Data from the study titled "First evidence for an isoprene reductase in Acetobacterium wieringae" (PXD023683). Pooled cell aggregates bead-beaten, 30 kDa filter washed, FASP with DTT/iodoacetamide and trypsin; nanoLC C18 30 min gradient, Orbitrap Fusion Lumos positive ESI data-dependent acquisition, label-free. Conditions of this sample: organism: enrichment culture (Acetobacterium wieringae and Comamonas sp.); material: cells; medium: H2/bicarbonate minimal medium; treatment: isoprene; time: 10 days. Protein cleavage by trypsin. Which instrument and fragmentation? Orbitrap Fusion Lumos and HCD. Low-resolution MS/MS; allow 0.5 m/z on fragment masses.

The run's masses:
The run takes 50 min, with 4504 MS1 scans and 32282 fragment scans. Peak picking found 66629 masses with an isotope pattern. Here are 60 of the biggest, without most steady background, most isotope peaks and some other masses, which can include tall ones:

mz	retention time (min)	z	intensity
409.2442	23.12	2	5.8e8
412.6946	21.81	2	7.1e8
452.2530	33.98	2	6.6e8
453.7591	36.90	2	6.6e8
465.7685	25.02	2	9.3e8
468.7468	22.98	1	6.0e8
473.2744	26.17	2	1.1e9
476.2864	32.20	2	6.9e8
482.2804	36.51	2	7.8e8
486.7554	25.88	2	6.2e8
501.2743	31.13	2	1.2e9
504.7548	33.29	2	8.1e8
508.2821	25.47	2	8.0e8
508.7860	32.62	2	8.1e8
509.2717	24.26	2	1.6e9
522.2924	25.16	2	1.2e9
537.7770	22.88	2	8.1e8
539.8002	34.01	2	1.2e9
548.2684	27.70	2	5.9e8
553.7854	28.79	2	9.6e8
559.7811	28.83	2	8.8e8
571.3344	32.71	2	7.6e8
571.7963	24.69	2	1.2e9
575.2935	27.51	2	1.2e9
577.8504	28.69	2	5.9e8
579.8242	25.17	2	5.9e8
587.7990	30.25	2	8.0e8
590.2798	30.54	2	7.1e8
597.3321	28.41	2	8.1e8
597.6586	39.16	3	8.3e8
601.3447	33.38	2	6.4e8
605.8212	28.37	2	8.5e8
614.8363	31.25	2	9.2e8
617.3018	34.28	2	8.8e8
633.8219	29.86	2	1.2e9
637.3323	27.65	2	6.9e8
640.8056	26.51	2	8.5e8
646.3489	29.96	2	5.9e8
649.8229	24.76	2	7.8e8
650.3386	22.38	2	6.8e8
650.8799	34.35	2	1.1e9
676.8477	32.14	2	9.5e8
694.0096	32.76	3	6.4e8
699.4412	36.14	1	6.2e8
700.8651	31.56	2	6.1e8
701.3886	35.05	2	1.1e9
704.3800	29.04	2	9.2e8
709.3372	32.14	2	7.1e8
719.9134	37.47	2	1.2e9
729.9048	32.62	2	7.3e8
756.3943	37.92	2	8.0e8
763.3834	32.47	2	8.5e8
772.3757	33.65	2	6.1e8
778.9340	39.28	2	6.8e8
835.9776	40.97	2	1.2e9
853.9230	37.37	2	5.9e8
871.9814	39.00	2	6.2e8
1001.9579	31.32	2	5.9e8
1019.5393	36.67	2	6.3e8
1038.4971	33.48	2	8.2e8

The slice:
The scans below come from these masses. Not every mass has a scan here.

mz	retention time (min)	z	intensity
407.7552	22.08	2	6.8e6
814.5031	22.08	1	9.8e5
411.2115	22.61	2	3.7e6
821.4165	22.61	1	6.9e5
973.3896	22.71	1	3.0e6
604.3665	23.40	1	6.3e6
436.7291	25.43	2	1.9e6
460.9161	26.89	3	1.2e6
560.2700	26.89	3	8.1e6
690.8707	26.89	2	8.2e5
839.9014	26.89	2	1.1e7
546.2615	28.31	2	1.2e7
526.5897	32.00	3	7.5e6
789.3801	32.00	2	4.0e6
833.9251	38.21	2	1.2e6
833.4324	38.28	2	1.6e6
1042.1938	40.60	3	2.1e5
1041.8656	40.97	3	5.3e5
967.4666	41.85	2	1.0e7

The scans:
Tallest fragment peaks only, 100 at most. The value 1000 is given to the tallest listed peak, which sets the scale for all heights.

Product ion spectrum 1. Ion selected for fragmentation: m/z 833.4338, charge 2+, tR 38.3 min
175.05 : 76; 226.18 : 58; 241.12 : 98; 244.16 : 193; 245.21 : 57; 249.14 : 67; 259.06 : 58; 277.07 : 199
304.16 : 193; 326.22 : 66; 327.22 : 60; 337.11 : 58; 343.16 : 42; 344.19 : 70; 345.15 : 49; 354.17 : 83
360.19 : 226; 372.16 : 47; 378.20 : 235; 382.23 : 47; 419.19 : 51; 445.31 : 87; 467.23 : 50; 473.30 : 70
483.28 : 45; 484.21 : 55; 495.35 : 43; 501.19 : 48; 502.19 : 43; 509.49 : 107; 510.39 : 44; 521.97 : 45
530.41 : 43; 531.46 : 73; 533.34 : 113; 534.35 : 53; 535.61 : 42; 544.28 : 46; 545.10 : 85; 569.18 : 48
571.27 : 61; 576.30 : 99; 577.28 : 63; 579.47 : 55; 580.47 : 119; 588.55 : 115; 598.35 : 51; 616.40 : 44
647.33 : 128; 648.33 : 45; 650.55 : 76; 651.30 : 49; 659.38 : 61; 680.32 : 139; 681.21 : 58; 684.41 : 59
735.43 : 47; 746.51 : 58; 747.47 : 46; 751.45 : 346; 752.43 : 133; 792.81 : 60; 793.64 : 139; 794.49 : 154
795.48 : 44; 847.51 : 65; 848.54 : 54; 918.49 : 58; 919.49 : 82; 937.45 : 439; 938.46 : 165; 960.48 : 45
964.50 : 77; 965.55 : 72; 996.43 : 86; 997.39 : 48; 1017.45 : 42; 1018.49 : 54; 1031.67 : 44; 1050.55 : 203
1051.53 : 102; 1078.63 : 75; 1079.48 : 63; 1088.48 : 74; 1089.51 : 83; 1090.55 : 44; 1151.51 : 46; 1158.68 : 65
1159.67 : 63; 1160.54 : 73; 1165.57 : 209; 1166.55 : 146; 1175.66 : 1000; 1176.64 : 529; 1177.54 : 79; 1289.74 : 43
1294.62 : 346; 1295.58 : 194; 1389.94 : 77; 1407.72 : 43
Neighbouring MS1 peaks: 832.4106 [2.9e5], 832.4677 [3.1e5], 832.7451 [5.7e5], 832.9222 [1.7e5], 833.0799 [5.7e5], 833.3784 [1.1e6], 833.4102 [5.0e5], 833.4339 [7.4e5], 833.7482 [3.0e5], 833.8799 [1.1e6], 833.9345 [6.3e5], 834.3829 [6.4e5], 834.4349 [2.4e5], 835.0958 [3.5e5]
Putative peptide: FETLPNGLFAGSISGR
Conf.: 99%
Next best: none
Assigned peaks:
* 175.05 = y1
* 249.14 = a2
* 259.06 = b2-H2O
* 277.07 = b2
* 360.19 = b3-H2O
* 378.20 = b3
* 445.31 = y9-H2O²⁺
* 473.30 = b4-H2O
* 576.30 = y6
* 588.55 = y12²⁺
* 647.33 = y7
* 648.33 = y7 iso1
* 684.41 = b6-H2O
* 794.49 = y8
* 795.48 = y8 iso1
* 964.50 = y10
* 1078.63 = y11
* 1079.48 = y11 iso1
* 1090.55 = b10
* 1158.68 = y12-NH3
* 1175.66 = y12
* 1176.64 = y12 iso1

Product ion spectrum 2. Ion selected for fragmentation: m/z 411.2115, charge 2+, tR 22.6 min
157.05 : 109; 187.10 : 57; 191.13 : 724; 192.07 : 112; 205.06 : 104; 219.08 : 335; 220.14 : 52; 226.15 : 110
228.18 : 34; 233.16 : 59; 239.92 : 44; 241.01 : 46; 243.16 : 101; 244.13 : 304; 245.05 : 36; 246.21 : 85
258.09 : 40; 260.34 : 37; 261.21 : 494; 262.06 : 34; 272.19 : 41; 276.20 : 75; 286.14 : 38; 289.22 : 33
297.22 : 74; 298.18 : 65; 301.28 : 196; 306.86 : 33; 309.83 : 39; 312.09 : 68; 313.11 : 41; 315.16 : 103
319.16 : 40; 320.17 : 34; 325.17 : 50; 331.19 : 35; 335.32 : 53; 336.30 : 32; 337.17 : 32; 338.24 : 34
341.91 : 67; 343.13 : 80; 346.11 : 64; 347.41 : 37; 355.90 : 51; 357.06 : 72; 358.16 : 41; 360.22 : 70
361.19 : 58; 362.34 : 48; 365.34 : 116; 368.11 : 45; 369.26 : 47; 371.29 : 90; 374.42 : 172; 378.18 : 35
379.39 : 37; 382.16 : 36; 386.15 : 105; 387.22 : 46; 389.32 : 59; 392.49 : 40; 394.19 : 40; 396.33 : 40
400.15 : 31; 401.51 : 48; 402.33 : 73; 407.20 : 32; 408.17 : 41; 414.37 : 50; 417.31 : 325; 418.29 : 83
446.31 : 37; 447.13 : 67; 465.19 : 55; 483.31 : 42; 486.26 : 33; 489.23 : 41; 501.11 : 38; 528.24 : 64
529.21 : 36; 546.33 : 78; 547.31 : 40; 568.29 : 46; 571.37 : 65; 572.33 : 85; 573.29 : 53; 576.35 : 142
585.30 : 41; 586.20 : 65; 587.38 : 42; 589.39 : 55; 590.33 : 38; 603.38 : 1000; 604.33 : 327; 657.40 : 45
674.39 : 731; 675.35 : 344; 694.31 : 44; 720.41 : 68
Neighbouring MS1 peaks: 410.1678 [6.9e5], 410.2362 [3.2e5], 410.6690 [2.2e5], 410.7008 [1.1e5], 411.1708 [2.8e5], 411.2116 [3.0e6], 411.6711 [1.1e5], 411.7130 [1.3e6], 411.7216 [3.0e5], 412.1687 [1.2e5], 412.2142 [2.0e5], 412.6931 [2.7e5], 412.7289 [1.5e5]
Putative peptide: FAGEGVNK
Conf.: 99%
Next best: none
Assigned peaks:
* 191.13 = a2
* 219.08 = b2
* 243.16 = y2-H2O
* 244.13 = y2-NH3
* 261.21 = y2
* 276.20 = b3
* 360.22 = y3
* 417.31 = y4
* 418.29 = y4 iso1
* 546.33 = y5
* 585.30 = y6-H2O
* 603.38 = y6
* 604.33 = y6 iso1
* 674.39 = y7

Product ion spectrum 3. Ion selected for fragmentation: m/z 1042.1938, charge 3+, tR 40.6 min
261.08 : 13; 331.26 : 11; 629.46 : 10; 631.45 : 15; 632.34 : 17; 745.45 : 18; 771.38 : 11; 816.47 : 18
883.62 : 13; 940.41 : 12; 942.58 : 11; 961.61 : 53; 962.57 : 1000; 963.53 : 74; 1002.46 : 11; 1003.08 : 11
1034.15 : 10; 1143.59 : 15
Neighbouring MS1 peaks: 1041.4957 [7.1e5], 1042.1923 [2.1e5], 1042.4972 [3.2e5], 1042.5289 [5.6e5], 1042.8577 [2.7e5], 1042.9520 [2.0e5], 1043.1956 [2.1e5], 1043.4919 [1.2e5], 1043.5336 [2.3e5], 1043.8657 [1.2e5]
Putative peptide: SIPLEN[+0.9840]GLAEDLIQTDASINSGNSGGPLVNK
Conf.: 35%
Next best: other 65%
Assigned peaks: no assignments

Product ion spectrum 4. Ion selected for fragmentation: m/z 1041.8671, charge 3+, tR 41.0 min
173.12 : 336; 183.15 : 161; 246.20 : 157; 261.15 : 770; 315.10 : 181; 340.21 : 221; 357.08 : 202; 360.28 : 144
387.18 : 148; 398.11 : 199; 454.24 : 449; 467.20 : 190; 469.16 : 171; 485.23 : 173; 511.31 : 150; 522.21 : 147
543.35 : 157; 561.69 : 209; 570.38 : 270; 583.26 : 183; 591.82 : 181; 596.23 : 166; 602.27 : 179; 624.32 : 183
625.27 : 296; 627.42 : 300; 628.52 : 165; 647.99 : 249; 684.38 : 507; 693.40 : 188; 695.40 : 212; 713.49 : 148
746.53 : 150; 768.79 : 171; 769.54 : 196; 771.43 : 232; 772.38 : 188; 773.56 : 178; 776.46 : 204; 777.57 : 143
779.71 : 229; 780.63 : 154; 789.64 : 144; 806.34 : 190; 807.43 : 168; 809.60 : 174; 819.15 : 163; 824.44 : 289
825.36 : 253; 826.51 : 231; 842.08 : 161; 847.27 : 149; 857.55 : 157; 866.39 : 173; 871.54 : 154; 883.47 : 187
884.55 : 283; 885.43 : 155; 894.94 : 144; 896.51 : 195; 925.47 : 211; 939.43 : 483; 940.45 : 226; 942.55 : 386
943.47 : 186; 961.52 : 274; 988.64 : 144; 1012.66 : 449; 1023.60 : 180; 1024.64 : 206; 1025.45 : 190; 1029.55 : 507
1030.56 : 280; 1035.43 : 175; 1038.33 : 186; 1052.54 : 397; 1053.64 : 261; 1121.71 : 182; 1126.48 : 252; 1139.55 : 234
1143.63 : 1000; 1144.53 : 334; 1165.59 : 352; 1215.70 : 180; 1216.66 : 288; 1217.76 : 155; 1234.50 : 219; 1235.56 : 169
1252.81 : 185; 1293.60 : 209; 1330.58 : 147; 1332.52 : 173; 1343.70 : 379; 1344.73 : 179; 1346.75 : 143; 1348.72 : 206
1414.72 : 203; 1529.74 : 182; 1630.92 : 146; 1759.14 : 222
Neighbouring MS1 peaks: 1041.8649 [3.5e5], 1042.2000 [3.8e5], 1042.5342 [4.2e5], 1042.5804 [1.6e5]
Putative peptide: SIPLENGLAEDLIQTDASINSGNSGGPLVNK
Conf.: 99%
Next best: none
Assigned peaks:
* 173.12 = a2
* 183.15 = b2-H2O
* 261.15 = y2
* 360.28 = y3
* 570.38 = y5
* 627.42 = y6
* 684.38 = y7
* 693.40 = b7-H2O
* 771.43 = y8
* 824.44 = b8
* 925.47 = y10-NH3 or b18-H2O²⁺
* 942.55 = y10
* 943.47 = y10 iso1
* 1024.64 = b10
* 1029.55 = y11
* 1030.56 = y11 iso1
* 1139.55 = b11
* 1143.63 = y12
* 1144.53 = y12 iso1
* 1343.70 = y14
* 1344.73 = y14 iso1
* 1414.72 = y15
* 1529.74 = y16
* 1630.92 = y17

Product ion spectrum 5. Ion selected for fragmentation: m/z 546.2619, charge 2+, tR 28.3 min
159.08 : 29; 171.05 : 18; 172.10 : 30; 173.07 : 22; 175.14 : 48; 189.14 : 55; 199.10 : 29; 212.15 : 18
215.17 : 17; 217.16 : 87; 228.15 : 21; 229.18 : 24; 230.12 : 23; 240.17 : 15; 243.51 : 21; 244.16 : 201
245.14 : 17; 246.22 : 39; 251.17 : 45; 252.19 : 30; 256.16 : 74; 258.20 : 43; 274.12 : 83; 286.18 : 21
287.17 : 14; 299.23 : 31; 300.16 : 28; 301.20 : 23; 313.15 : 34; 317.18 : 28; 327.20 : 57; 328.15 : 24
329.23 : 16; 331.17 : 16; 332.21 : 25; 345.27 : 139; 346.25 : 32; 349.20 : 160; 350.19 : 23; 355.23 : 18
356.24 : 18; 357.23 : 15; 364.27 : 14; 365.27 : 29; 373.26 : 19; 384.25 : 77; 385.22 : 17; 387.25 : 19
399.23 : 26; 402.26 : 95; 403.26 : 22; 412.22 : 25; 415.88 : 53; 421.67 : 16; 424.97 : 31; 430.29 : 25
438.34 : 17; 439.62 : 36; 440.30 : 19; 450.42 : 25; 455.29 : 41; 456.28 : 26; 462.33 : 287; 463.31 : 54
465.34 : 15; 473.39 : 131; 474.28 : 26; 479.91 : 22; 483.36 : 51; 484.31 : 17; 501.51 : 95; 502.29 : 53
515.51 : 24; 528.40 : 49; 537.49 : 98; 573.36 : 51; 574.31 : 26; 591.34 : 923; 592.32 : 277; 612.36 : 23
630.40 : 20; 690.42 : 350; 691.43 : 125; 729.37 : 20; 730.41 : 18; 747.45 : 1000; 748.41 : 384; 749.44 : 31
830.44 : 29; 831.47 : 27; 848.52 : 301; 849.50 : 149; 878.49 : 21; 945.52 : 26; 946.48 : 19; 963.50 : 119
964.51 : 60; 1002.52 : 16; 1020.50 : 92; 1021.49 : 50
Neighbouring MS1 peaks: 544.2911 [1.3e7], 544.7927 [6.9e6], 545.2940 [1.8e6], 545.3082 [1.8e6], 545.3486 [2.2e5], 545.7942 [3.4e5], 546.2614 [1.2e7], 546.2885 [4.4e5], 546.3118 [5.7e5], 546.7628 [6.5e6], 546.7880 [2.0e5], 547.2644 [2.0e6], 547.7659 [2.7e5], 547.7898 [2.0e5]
Putative peptide: AGDTGVEICAR
Conf.: 99%
Next best: none
Assigned peaks:
* 175.14 = y1
* 229.18 = y2-NH3
* 244.16 = b3
* 246.22 = y2
* 317.18 = a4
* 327.20 = b4-H2O
* 332.21 = y3-NH3
* 345.27 = b4
* 349.20 = y3
* 350.19 = y3 iso1
* 384.25 = b5-H2O
* 385.22 = b5-H2O iso1
* 402.26 = b5
* 403.26 = b5 iso1
* 462.33 = y4
* 463.31 = y4 iso1
* 473.39 = y9-H2O²⁺ or a6
* 483.36 = b6-H2O
* 484.31 = b6-H2O iso1
* 537.49 = precursor-H2O²⁺
* 573.36 = y5-H2O
* 591.34 = y5
* 592.32 = y5 iso1
* 612.36 = b7-H2O
* 630.40 = b7
* 690.42 = y6
* 691.43 = y6 iso1
* 747.45 = y7
* 748.41 = y7 iso1
* 830.44 = y8-H2O
* 848.52 = y8
* 849.50 = y8 iso1
* 945.52 = y9-H2O
* 963.50 = y9
* 964.51 = y9 iso1
* 1020.50 = y10
* 1021.49 = y10 iso1

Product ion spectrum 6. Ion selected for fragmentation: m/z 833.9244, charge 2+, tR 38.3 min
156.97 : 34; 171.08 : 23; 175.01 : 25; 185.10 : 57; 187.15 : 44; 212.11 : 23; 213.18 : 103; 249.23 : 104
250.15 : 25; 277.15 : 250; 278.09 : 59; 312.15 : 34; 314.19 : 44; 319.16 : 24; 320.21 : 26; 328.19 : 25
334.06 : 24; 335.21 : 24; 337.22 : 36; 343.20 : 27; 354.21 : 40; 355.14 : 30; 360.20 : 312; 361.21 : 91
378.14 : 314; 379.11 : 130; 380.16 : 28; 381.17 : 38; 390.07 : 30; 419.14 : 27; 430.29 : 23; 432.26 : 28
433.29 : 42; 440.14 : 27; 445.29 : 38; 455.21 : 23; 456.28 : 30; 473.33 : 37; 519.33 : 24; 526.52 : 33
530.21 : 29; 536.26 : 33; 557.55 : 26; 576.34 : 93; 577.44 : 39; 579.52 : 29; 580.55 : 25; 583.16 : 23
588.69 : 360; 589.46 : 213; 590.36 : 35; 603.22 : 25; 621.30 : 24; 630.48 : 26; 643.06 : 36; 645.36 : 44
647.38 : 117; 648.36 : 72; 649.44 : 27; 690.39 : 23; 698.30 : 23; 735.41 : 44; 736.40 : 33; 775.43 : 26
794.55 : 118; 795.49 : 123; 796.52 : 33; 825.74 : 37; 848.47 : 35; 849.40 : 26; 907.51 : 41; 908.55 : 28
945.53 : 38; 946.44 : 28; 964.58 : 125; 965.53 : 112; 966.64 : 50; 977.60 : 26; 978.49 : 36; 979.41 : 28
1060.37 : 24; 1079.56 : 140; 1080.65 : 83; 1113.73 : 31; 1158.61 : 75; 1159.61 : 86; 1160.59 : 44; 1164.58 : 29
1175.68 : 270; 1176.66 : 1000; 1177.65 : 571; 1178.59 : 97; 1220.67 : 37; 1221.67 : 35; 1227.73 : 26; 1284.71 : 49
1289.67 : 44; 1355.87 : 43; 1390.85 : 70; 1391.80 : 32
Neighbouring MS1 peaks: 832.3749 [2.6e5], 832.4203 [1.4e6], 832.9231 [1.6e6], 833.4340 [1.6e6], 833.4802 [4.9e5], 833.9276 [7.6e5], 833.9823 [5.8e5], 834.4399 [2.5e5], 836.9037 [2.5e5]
Against scan 1, this peptide measures about 0.98 Da heavier. Shared peaks include that scan's b2, b3, y6, y7, y8, y10 and y12²⁺.
Putative peptide: FETLPN[+0.9840]GLFAGSISGR
Conf.: 85%
Next best: other 15%
Assigned peaks:
* 249.23 = a2
* 277.15 = b2
* 319.16 = y3
* 360.20 = b3-H2O
* 361.21 = b3-H2O iso1
* 378.14 = b3
* 432.26 = y4
* 473.33 = b4-H2O
* 519.33 = y5
* 576.34 = y6
* 577.44 = y6 iso1
* 588.69 = y12²⁺
* 647.38 = y7
* 794.55 = y8
* 907.51 = y9
* 908.55 = y9 iso1
* 964.58 = y10
* 1079.56 = y11
* 1080.65 = y11 iso1
* 1158.61 = y12-H2O
* 1159.61 = y12-NH3
* 1160.59 = y12-NH3 iso1
* 1176.66 = y12
* 1177.65 = y12 iso1
* 1289.67 = y13
* 1390.85 = y14
* 1391.80 = y14 iso1

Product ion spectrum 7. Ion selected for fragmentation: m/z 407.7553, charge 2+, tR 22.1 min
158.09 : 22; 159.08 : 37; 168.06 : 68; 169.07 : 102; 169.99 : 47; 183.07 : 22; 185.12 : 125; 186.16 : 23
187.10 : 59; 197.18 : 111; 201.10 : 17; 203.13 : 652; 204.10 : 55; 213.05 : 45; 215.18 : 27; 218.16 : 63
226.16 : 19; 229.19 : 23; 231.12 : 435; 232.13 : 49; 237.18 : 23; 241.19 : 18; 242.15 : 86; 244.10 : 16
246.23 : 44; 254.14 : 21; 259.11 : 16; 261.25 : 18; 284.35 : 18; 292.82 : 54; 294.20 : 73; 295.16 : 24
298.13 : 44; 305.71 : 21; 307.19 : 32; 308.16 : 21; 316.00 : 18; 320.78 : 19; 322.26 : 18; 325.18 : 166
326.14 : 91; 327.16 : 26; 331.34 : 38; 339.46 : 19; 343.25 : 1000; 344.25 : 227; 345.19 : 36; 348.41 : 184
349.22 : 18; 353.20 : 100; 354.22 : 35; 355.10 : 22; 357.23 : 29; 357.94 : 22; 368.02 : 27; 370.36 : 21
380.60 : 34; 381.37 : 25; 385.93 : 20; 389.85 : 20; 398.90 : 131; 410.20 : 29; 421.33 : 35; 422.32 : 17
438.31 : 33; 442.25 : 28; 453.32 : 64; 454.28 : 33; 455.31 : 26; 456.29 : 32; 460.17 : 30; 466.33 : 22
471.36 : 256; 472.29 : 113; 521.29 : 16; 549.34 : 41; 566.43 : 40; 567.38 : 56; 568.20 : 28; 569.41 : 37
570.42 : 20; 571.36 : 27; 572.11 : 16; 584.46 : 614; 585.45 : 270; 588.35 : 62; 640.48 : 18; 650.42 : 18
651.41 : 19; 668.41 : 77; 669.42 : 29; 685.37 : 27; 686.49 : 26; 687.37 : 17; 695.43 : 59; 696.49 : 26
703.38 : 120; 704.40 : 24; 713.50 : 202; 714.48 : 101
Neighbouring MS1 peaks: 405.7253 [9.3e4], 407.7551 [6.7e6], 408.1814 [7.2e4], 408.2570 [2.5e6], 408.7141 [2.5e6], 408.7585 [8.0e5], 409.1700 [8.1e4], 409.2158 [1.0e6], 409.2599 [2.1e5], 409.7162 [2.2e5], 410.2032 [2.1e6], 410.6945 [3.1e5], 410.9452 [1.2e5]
Putative peptide: TELKPVK
Conf.: 99%
Next best: none
Assigned peaks:
* 203.13 = a2
* 213.05 = b2-H2O
* 229.19 = y2-NH3
* 231.12 = b2
* 246.23 = y2
* 325.18 = y3-H2O
* 343.25 = y3
* 344.25 = b3
* 348.41 = y6-H2O²⁺
* 398.90 = precursor-H2O²⁺
* 471.36 = y4
* 567.38 = y5-NH3
* 569.41 = b5
* 584.46 = y5
* 585.45 = y5 iso1
* 668.41 = b6
* 669.42 = b6 iso1
* 695.43 = y6-H2O
* 713.50 = y6
* 714.48 = y6 iso1

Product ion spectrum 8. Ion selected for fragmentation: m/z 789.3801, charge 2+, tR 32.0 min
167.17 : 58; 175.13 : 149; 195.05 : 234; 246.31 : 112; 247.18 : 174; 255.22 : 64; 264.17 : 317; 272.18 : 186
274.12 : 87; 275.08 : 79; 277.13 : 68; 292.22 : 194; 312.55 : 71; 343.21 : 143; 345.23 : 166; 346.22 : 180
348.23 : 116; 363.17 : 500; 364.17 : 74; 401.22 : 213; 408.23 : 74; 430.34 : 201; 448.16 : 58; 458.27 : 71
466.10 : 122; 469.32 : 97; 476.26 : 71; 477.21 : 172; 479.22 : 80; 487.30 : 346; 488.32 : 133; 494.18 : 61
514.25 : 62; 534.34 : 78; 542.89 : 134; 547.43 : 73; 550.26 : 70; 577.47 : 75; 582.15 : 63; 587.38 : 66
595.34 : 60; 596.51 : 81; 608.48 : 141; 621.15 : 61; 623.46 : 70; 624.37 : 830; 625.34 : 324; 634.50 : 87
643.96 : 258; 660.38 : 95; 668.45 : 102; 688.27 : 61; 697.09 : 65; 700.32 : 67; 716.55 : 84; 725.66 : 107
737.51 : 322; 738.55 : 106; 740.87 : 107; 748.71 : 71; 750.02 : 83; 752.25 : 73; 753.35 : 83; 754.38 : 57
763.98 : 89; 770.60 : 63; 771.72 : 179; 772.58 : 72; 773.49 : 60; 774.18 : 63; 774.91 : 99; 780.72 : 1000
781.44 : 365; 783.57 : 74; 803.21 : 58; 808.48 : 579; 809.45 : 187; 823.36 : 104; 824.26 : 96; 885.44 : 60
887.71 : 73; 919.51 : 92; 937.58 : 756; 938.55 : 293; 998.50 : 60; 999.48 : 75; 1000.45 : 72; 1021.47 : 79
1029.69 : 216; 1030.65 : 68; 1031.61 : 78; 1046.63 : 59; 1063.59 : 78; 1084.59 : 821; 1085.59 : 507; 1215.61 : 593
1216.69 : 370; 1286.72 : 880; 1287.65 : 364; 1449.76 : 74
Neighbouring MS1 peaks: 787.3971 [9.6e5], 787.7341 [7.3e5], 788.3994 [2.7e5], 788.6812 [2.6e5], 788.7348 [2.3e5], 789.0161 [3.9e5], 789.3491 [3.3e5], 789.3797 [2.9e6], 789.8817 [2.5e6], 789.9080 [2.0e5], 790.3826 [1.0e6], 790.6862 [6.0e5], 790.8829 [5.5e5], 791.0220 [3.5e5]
Putative peptide: QYAMFEAIHGSAPR
Conf.: 99%
Next best: none
Assigned peaks:
* 175.13 = y1
* 255.22 = y2-NH3
* 264.17 = a2
* 272.18 = y2
* 274.12 = b2-H2O
* 292.22 = b2
* 343.21 = y3
* 345.23 = b3-H2O
* 346.22 = b3-NH3
* 363.17 = b3
* 364.17 = b3 iso1
* 430.34 = y4
* 469.32 = y5-H2O or y9²⁺
* 476.26 = b4-H2O
* 477.21 = b4-NH3
* 487.30 = y5
* 488.32 = y5 iso1
* 494.18 = b4
* 542.89 = y10²⁺
* 608.48 = y11²⁺
* 623.46 = b5-H2O
* 624.37 = y6
* 625.34 = y6 iso1
* 643.96 = y12²⁺
* 716.55 = y13-H2O²⁺
* 725.66 = y13²⁺
* 737.51 = y7
* 738.55 = y7 iso1
* 753.35 = b6-NH3
* 780.72 = precursor-H2O²⁺
* 808.48 = y8
* 809.45 = y8 iso1
* 823.36 = b7-H2O
* 919.51 = y9-H2O
* 937.58 = y9
* 938.55 = y9 iso1
* 1063.59 = a9
* 1084.59 = y10
* 1085.59 = y10 iso1
* 1215.61 = y11
* 1216.69 = y11 iso1
* 1286.72 = y12
* 1287.65 = y12 iso1
* 1449.76 = y13

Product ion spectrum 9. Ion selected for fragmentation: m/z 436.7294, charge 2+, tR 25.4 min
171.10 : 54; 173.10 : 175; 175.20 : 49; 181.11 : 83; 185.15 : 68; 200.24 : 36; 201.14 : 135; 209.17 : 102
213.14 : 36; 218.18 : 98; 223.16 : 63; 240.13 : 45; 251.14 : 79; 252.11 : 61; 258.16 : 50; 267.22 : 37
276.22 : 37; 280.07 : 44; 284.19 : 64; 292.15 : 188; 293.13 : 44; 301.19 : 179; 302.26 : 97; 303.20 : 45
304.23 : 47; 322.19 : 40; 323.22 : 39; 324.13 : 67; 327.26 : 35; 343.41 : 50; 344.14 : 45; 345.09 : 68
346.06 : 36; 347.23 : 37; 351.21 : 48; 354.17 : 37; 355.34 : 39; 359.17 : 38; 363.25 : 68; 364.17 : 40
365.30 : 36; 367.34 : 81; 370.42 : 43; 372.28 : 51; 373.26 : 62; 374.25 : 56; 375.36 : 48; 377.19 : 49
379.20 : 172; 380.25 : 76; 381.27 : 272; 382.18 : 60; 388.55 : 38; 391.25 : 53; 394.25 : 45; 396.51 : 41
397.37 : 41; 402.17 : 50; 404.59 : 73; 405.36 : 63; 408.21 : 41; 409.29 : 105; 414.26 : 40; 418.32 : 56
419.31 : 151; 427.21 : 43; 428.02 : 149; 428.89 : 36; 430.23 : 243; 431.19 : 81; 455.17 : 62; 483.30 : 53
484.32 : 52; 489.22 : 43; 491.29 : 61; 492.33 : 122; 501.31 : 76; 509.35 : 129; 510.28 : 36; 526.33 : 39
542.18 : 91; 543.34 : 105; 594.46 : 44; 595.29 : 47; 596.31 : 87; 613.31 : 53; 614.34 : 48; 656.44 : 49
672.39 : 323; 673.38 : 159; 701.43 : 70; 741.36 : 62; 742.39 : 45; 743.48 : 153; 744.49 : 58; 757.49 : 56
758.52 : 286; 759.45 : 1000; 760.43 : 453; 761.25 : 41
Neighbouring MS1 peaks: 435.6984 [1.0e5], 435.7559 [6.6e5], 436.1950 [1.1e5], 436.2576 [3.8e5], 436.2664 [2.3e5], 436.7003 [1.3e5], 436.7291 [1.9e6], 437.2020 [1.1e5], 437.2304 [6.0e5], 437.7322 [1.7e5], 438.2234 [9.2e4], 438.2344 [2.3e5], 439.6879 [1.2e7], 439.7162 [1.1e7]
Putative peptide: ISYQYAK
Conf.: 70%
Next best: other 30%
Assigned peaks:
* 173.10 = a2
* 200.24 = y2-H2O
* 201.14 = b2
* 218.18 = y2
* 363.25 = y3-H2O
* 381.27 = y3
* 382.18 = y3 iso1
* 428.02 = precursor-H2O²⁺
* 492.33 = b4
* 509.35 = y4
* 510.28 = y4 iso1
* 672.39 = y5
* 673.38 = y5 iso1
* 759.45 = y6
* 760.43 = y6 iso1

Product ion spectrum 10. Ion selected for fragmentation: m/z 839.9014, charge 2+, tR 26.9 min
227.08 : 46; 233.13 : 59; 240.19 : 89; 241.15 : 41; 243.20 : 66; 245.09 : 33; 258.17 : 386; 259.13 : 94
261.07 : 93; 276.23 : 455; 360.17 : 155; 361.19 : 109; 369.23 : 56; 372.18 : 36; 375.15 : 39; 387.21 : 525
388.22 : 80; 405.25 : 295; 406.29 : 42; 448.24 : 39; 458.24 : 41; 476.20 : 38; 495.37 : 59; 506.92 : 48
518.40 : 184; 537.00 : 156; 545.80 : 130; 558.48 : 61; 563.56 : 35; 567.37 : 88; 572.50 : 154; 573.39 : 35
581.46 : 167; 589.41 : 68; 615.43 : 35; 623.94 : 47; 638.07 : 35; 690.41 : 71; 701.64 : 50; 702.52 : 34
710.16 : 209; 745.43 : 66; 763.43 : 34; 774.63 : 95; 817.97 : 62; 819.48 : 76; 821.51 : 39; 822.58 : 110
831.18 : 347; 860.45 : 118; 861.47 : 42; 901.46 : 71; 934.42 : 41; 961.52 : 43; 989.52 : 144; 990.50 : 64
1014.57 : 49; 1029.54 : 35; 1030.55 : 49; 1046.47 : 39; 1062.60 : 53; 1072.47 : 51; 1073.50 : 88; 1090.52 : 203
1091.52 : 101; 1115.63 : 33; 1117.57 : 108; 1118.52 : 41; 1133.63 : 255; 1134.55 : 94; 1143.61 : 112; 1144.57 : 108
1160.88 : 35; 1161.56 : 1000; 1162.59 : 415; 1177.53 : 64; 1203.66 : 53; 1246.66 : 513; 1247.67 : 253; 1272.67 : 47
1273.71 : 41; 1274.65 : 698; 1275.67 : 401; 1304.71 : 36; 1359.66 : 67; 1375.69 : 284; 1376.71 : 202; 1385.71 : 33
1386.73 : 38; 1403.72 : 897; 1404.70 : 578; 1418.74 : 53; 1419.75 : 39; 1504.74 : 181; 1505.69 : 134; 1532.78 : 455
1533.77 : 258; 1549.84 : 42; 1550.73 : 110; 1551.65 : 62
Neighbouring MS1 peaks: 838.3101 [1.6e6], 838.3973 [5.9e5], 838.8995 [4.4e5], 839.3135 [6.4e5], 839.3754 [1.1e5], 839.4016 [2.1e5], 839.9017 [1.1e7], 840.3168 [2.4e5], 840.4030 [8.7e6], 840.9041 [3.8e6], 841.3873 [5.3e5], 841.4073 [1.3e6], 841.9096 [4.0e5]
Putative peptide: MENTLRDETAIEEK
Conf.: 99%
Next best: none
Assigned peaks:
* 233.13 = a2
* 243.20 = b2-H2O
* 258.17 = y2-H2O
* 261.07 = b2
* 276.23 = y2
* 375.15 = b3
* 387.21 = y3-H2O
* 405.25 = y3
* 406.29 = y3 iso1
* 448.24 = a4
* 458.24 = b4-H2O
* 476.20 = b4
* 518.40 = y4
* 537.00 = y9-H2O²⁺ or b9-H2O²⁺
* 545.80 = y9²⁺ or b9²⁺
* 581.46 = b10²⁺
* 690.41 = y6
* 710.16 = y12²⁺
* 745.43 = b6
* 774.63 = y13²⁺
* 819.48 = y7
* 831.18 = precursor-H2O²⁺
* 860.45 = b7
* 861.47 = b7 iso1
* 934.42 = y8
* 961.52 = a8
* 989.52 = b8
* 990.50 = b8 iso1
* 1062.60 = a9
* 1072.47 = b9-H2O
* 1073.50 = b9-NH3
* 1090.52 = b9 or y9
* 1143.61 = b10-H2O
* 1161.56 = b10
* 1162.59 = b10 iso1
* 1203.66 = y10
* 1274.65 = b11
* 1275.67 = b11 iso1
* 1304.71 = y11
* 1375.69 = a12
* 1385.71 = b12-H2O
* 1386.73 = b12-NH3
* 1403.72 = b12
* 1404.70 = b12 iso1
* 1418.74 = y12
* 1419.75 = y12 iso1
* 1504.74 = a13
* 1532.78 = b13
* 1533.77 = b13 iso1

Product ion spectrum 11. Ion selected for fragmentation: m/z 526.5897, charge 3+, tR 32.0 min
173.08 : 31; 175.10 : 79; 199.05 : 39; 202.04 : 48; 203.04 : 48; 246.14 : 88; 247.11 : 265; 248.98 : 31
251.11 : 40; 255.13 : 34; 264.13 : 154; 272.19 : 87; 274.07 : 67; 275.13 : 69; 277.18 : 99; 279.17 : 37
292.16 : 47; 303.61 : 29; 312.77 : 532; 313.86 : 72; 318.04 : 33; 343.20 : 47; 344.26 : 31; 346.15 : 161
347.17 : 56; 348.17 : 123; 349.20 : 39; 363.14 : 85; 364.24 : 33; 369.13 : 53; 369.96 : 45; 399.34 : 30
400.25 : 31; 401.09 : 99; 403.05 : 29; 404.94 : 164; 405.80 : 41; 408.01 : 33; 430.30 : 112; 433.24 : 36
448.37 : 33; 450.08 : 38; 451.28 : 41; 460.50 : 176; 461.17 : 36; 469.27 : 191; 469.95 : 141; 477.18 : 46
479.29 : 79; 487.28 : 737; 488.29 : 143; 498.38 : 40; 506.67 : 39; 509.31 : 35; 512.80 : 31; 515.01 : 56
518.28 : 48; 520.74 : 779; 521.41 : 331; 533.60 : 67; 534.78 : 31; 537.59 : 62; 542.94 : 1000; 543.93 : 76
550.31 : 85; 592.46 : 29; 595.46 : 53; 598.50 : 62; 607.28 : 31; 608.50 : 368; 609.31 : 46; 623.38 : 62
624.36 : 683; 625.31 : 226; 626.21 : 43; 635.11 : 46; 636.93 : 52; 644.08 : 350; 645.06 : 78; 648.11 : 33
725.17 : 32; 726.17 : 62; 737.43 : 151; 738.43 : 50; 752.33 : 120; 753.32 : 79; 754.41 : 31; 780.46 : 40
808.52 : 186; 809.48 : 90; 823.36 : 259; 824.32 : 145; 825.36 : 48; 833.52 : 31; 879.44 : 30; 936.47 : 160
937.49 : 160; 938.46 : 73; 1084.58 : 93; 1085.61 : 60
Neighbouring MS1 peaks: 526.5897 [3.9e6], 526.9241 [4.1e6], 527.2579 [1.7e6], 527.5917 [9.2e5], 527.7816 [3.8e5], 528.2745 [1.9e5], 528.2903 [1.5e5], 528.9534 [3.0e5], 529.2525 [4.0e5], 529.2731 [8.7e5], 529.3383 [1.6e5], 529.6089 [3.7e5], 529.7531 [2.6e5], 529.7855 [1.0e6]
The same neutral mass as scan 8, at another charge and at about the same time. Shared peaks include that scan's y5, y6, y7, y8, y10, y10²⁺, y11²⁺ and y12²⁺.
Putative peptide: QYAMFEAIHGSAPR
Conf.: 99%
Next best: none
Assigned peaks:
* 175.10 = y1
* 255.13 = y2-NH3
* 264.13 = a2
* 272.19 = y2
* 275.13 = b2-NH3
* 292.16 = b2
* 312.77 = y6²⁺
* 343.20 = y3
* 346.15 = b3-NH3
* 363.14 = b3
* 404.94 = y8²⁺
* 430.30 = y4
* 460.50 = y9-H2O²⁺
* 469.27 = y9²⁺ or y5-H2O
* 477.18 = b4-NH3
* 487.28 = y5
* 488.29 = y5 iso1
* 520.74 = precursor-H2O³⁺
* 542.94 = y10²⁺
* 607.28 = y6-NH3
* 608.50 = y11²⁺
* 624.36 = y6
* 625.31 = y6 iso1
* 644.08 = y12²⁺
* 737.43 = y7
* 738.43 = y7 iso1
* 752.33 = b6-H2O
* 808.52 = y8
* 809.48 = y8 iso1
* 823.36 = b7-H2O
* 824.32 = b7-H2O iso1
* 936.47 = b8-H2O
* 1084.58 = y10
* 1085.61 = y10 iso1

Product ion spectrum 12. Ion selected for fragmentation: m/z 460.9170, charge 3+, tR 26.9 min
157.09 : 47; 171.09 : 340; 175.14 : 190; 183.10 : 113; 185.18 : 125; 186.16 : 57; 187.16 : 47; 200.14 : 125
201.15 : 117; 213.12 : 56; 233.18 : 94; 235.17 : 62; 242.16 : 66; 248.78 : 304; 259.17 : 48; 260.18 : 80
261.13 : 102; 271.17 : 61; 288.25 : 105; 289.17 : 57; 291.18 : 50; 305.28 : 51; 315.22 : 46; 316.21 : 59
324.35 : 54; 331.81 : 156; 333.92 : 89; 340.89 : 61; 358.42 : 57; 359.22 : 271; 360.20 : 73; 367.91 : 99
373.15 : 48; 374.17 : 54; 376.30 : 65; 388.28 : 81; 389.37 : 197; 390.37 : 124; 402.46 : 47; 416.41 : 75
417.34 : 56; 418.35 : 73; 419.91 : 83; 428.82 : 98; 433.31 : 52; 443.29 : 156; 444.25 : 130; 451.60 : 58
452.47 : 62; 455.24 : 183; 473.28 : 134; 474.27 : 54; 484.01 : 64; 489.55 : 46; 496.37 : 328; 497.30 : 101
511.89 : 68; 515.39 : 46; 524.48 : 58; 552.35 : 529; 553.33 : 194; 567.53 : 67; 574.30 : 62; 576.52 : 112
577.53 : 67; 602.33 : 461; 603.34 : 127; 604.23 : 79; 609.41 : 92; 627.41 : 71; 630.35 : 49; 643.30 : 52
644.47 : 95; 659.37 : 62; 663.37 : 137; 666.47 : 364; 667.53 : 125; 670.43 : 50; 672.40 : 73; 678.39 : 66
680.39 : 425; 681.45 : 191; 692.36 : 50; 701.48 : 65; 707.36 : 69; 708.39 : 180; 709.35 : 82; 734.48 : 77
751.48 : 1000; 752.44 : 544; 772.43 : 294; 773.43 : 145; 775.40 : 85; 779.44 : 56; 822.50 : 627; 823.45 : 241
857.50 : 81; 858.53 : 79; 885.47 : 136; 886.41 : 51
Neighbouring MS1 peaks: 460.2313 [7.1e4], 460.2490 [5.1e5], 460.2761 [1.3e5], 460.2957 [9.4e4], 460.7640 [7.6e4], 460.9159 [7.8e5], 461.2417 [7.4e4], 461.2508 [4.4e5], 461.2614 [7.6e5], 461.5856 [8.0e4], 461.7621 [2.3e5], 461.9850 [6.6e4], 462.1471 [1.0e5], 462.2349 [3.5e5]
Putative peptide: RSDNELGIHAIR
Conf.: 99%
Next best: none
Assigned peaks:
* 175.14 = y1
* 248.78 = y4²⁺
* 288.25 = y2
* 333.92 = y6²⁺
* 359.22 = b3 or y3
* 443.29 = b8²⁺
* 473.28 = b4
* 474.27 = b4 iso1
* 496.37 = y4
* 497.30 = y4 iso1
* 602.33 = b5
* 603.34 = b5 iso1
* 609.41 = y5
* 666.47 = y6
* 667.53 = y6 iso1
* 772.43 = b7
* 773.43 = b7 iso1
* 779.44 = y7
* 885.47 = b8
* 886.41 = b8 iso1

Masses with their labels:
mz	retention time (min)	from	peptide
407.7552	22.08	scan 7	TELKPVK
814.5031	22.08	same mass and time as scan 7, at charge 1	TELKPVK
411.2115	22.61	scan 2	FAGEGVNK
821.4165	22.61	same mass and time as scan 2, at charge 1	FAGEGVNK
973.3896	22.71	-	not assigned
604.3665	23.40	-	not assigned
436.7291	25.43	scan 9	ISYQYAK (uncertain)
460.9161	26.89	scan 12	RSDNELGIHAIR
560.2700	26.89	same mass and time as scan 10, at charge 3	MENTLRDETAIEEK
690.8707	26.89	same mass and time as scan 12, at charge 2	RSDNELGIHAIR
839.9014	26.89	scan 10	MENTLRDETAIEEK
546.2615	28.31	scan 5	AGDTGVEICAR
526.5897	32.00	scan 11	QYAMFEAIHGSAPR
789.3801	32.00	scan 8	QYAMFEAIHGSAPR
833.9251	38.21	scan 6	FETLPN[+0.9840]GLFAGSISGR
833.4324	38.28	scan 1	FETLPNGLFAGSISGR
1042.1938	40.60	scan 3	SIPLEN[+0.9840]GLAEDLIQTDASINSGNSGGPLVNK (only a guess)
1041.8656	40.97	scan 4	SIPLENGLAEDLIQTDASINSGNSGGPLVNK
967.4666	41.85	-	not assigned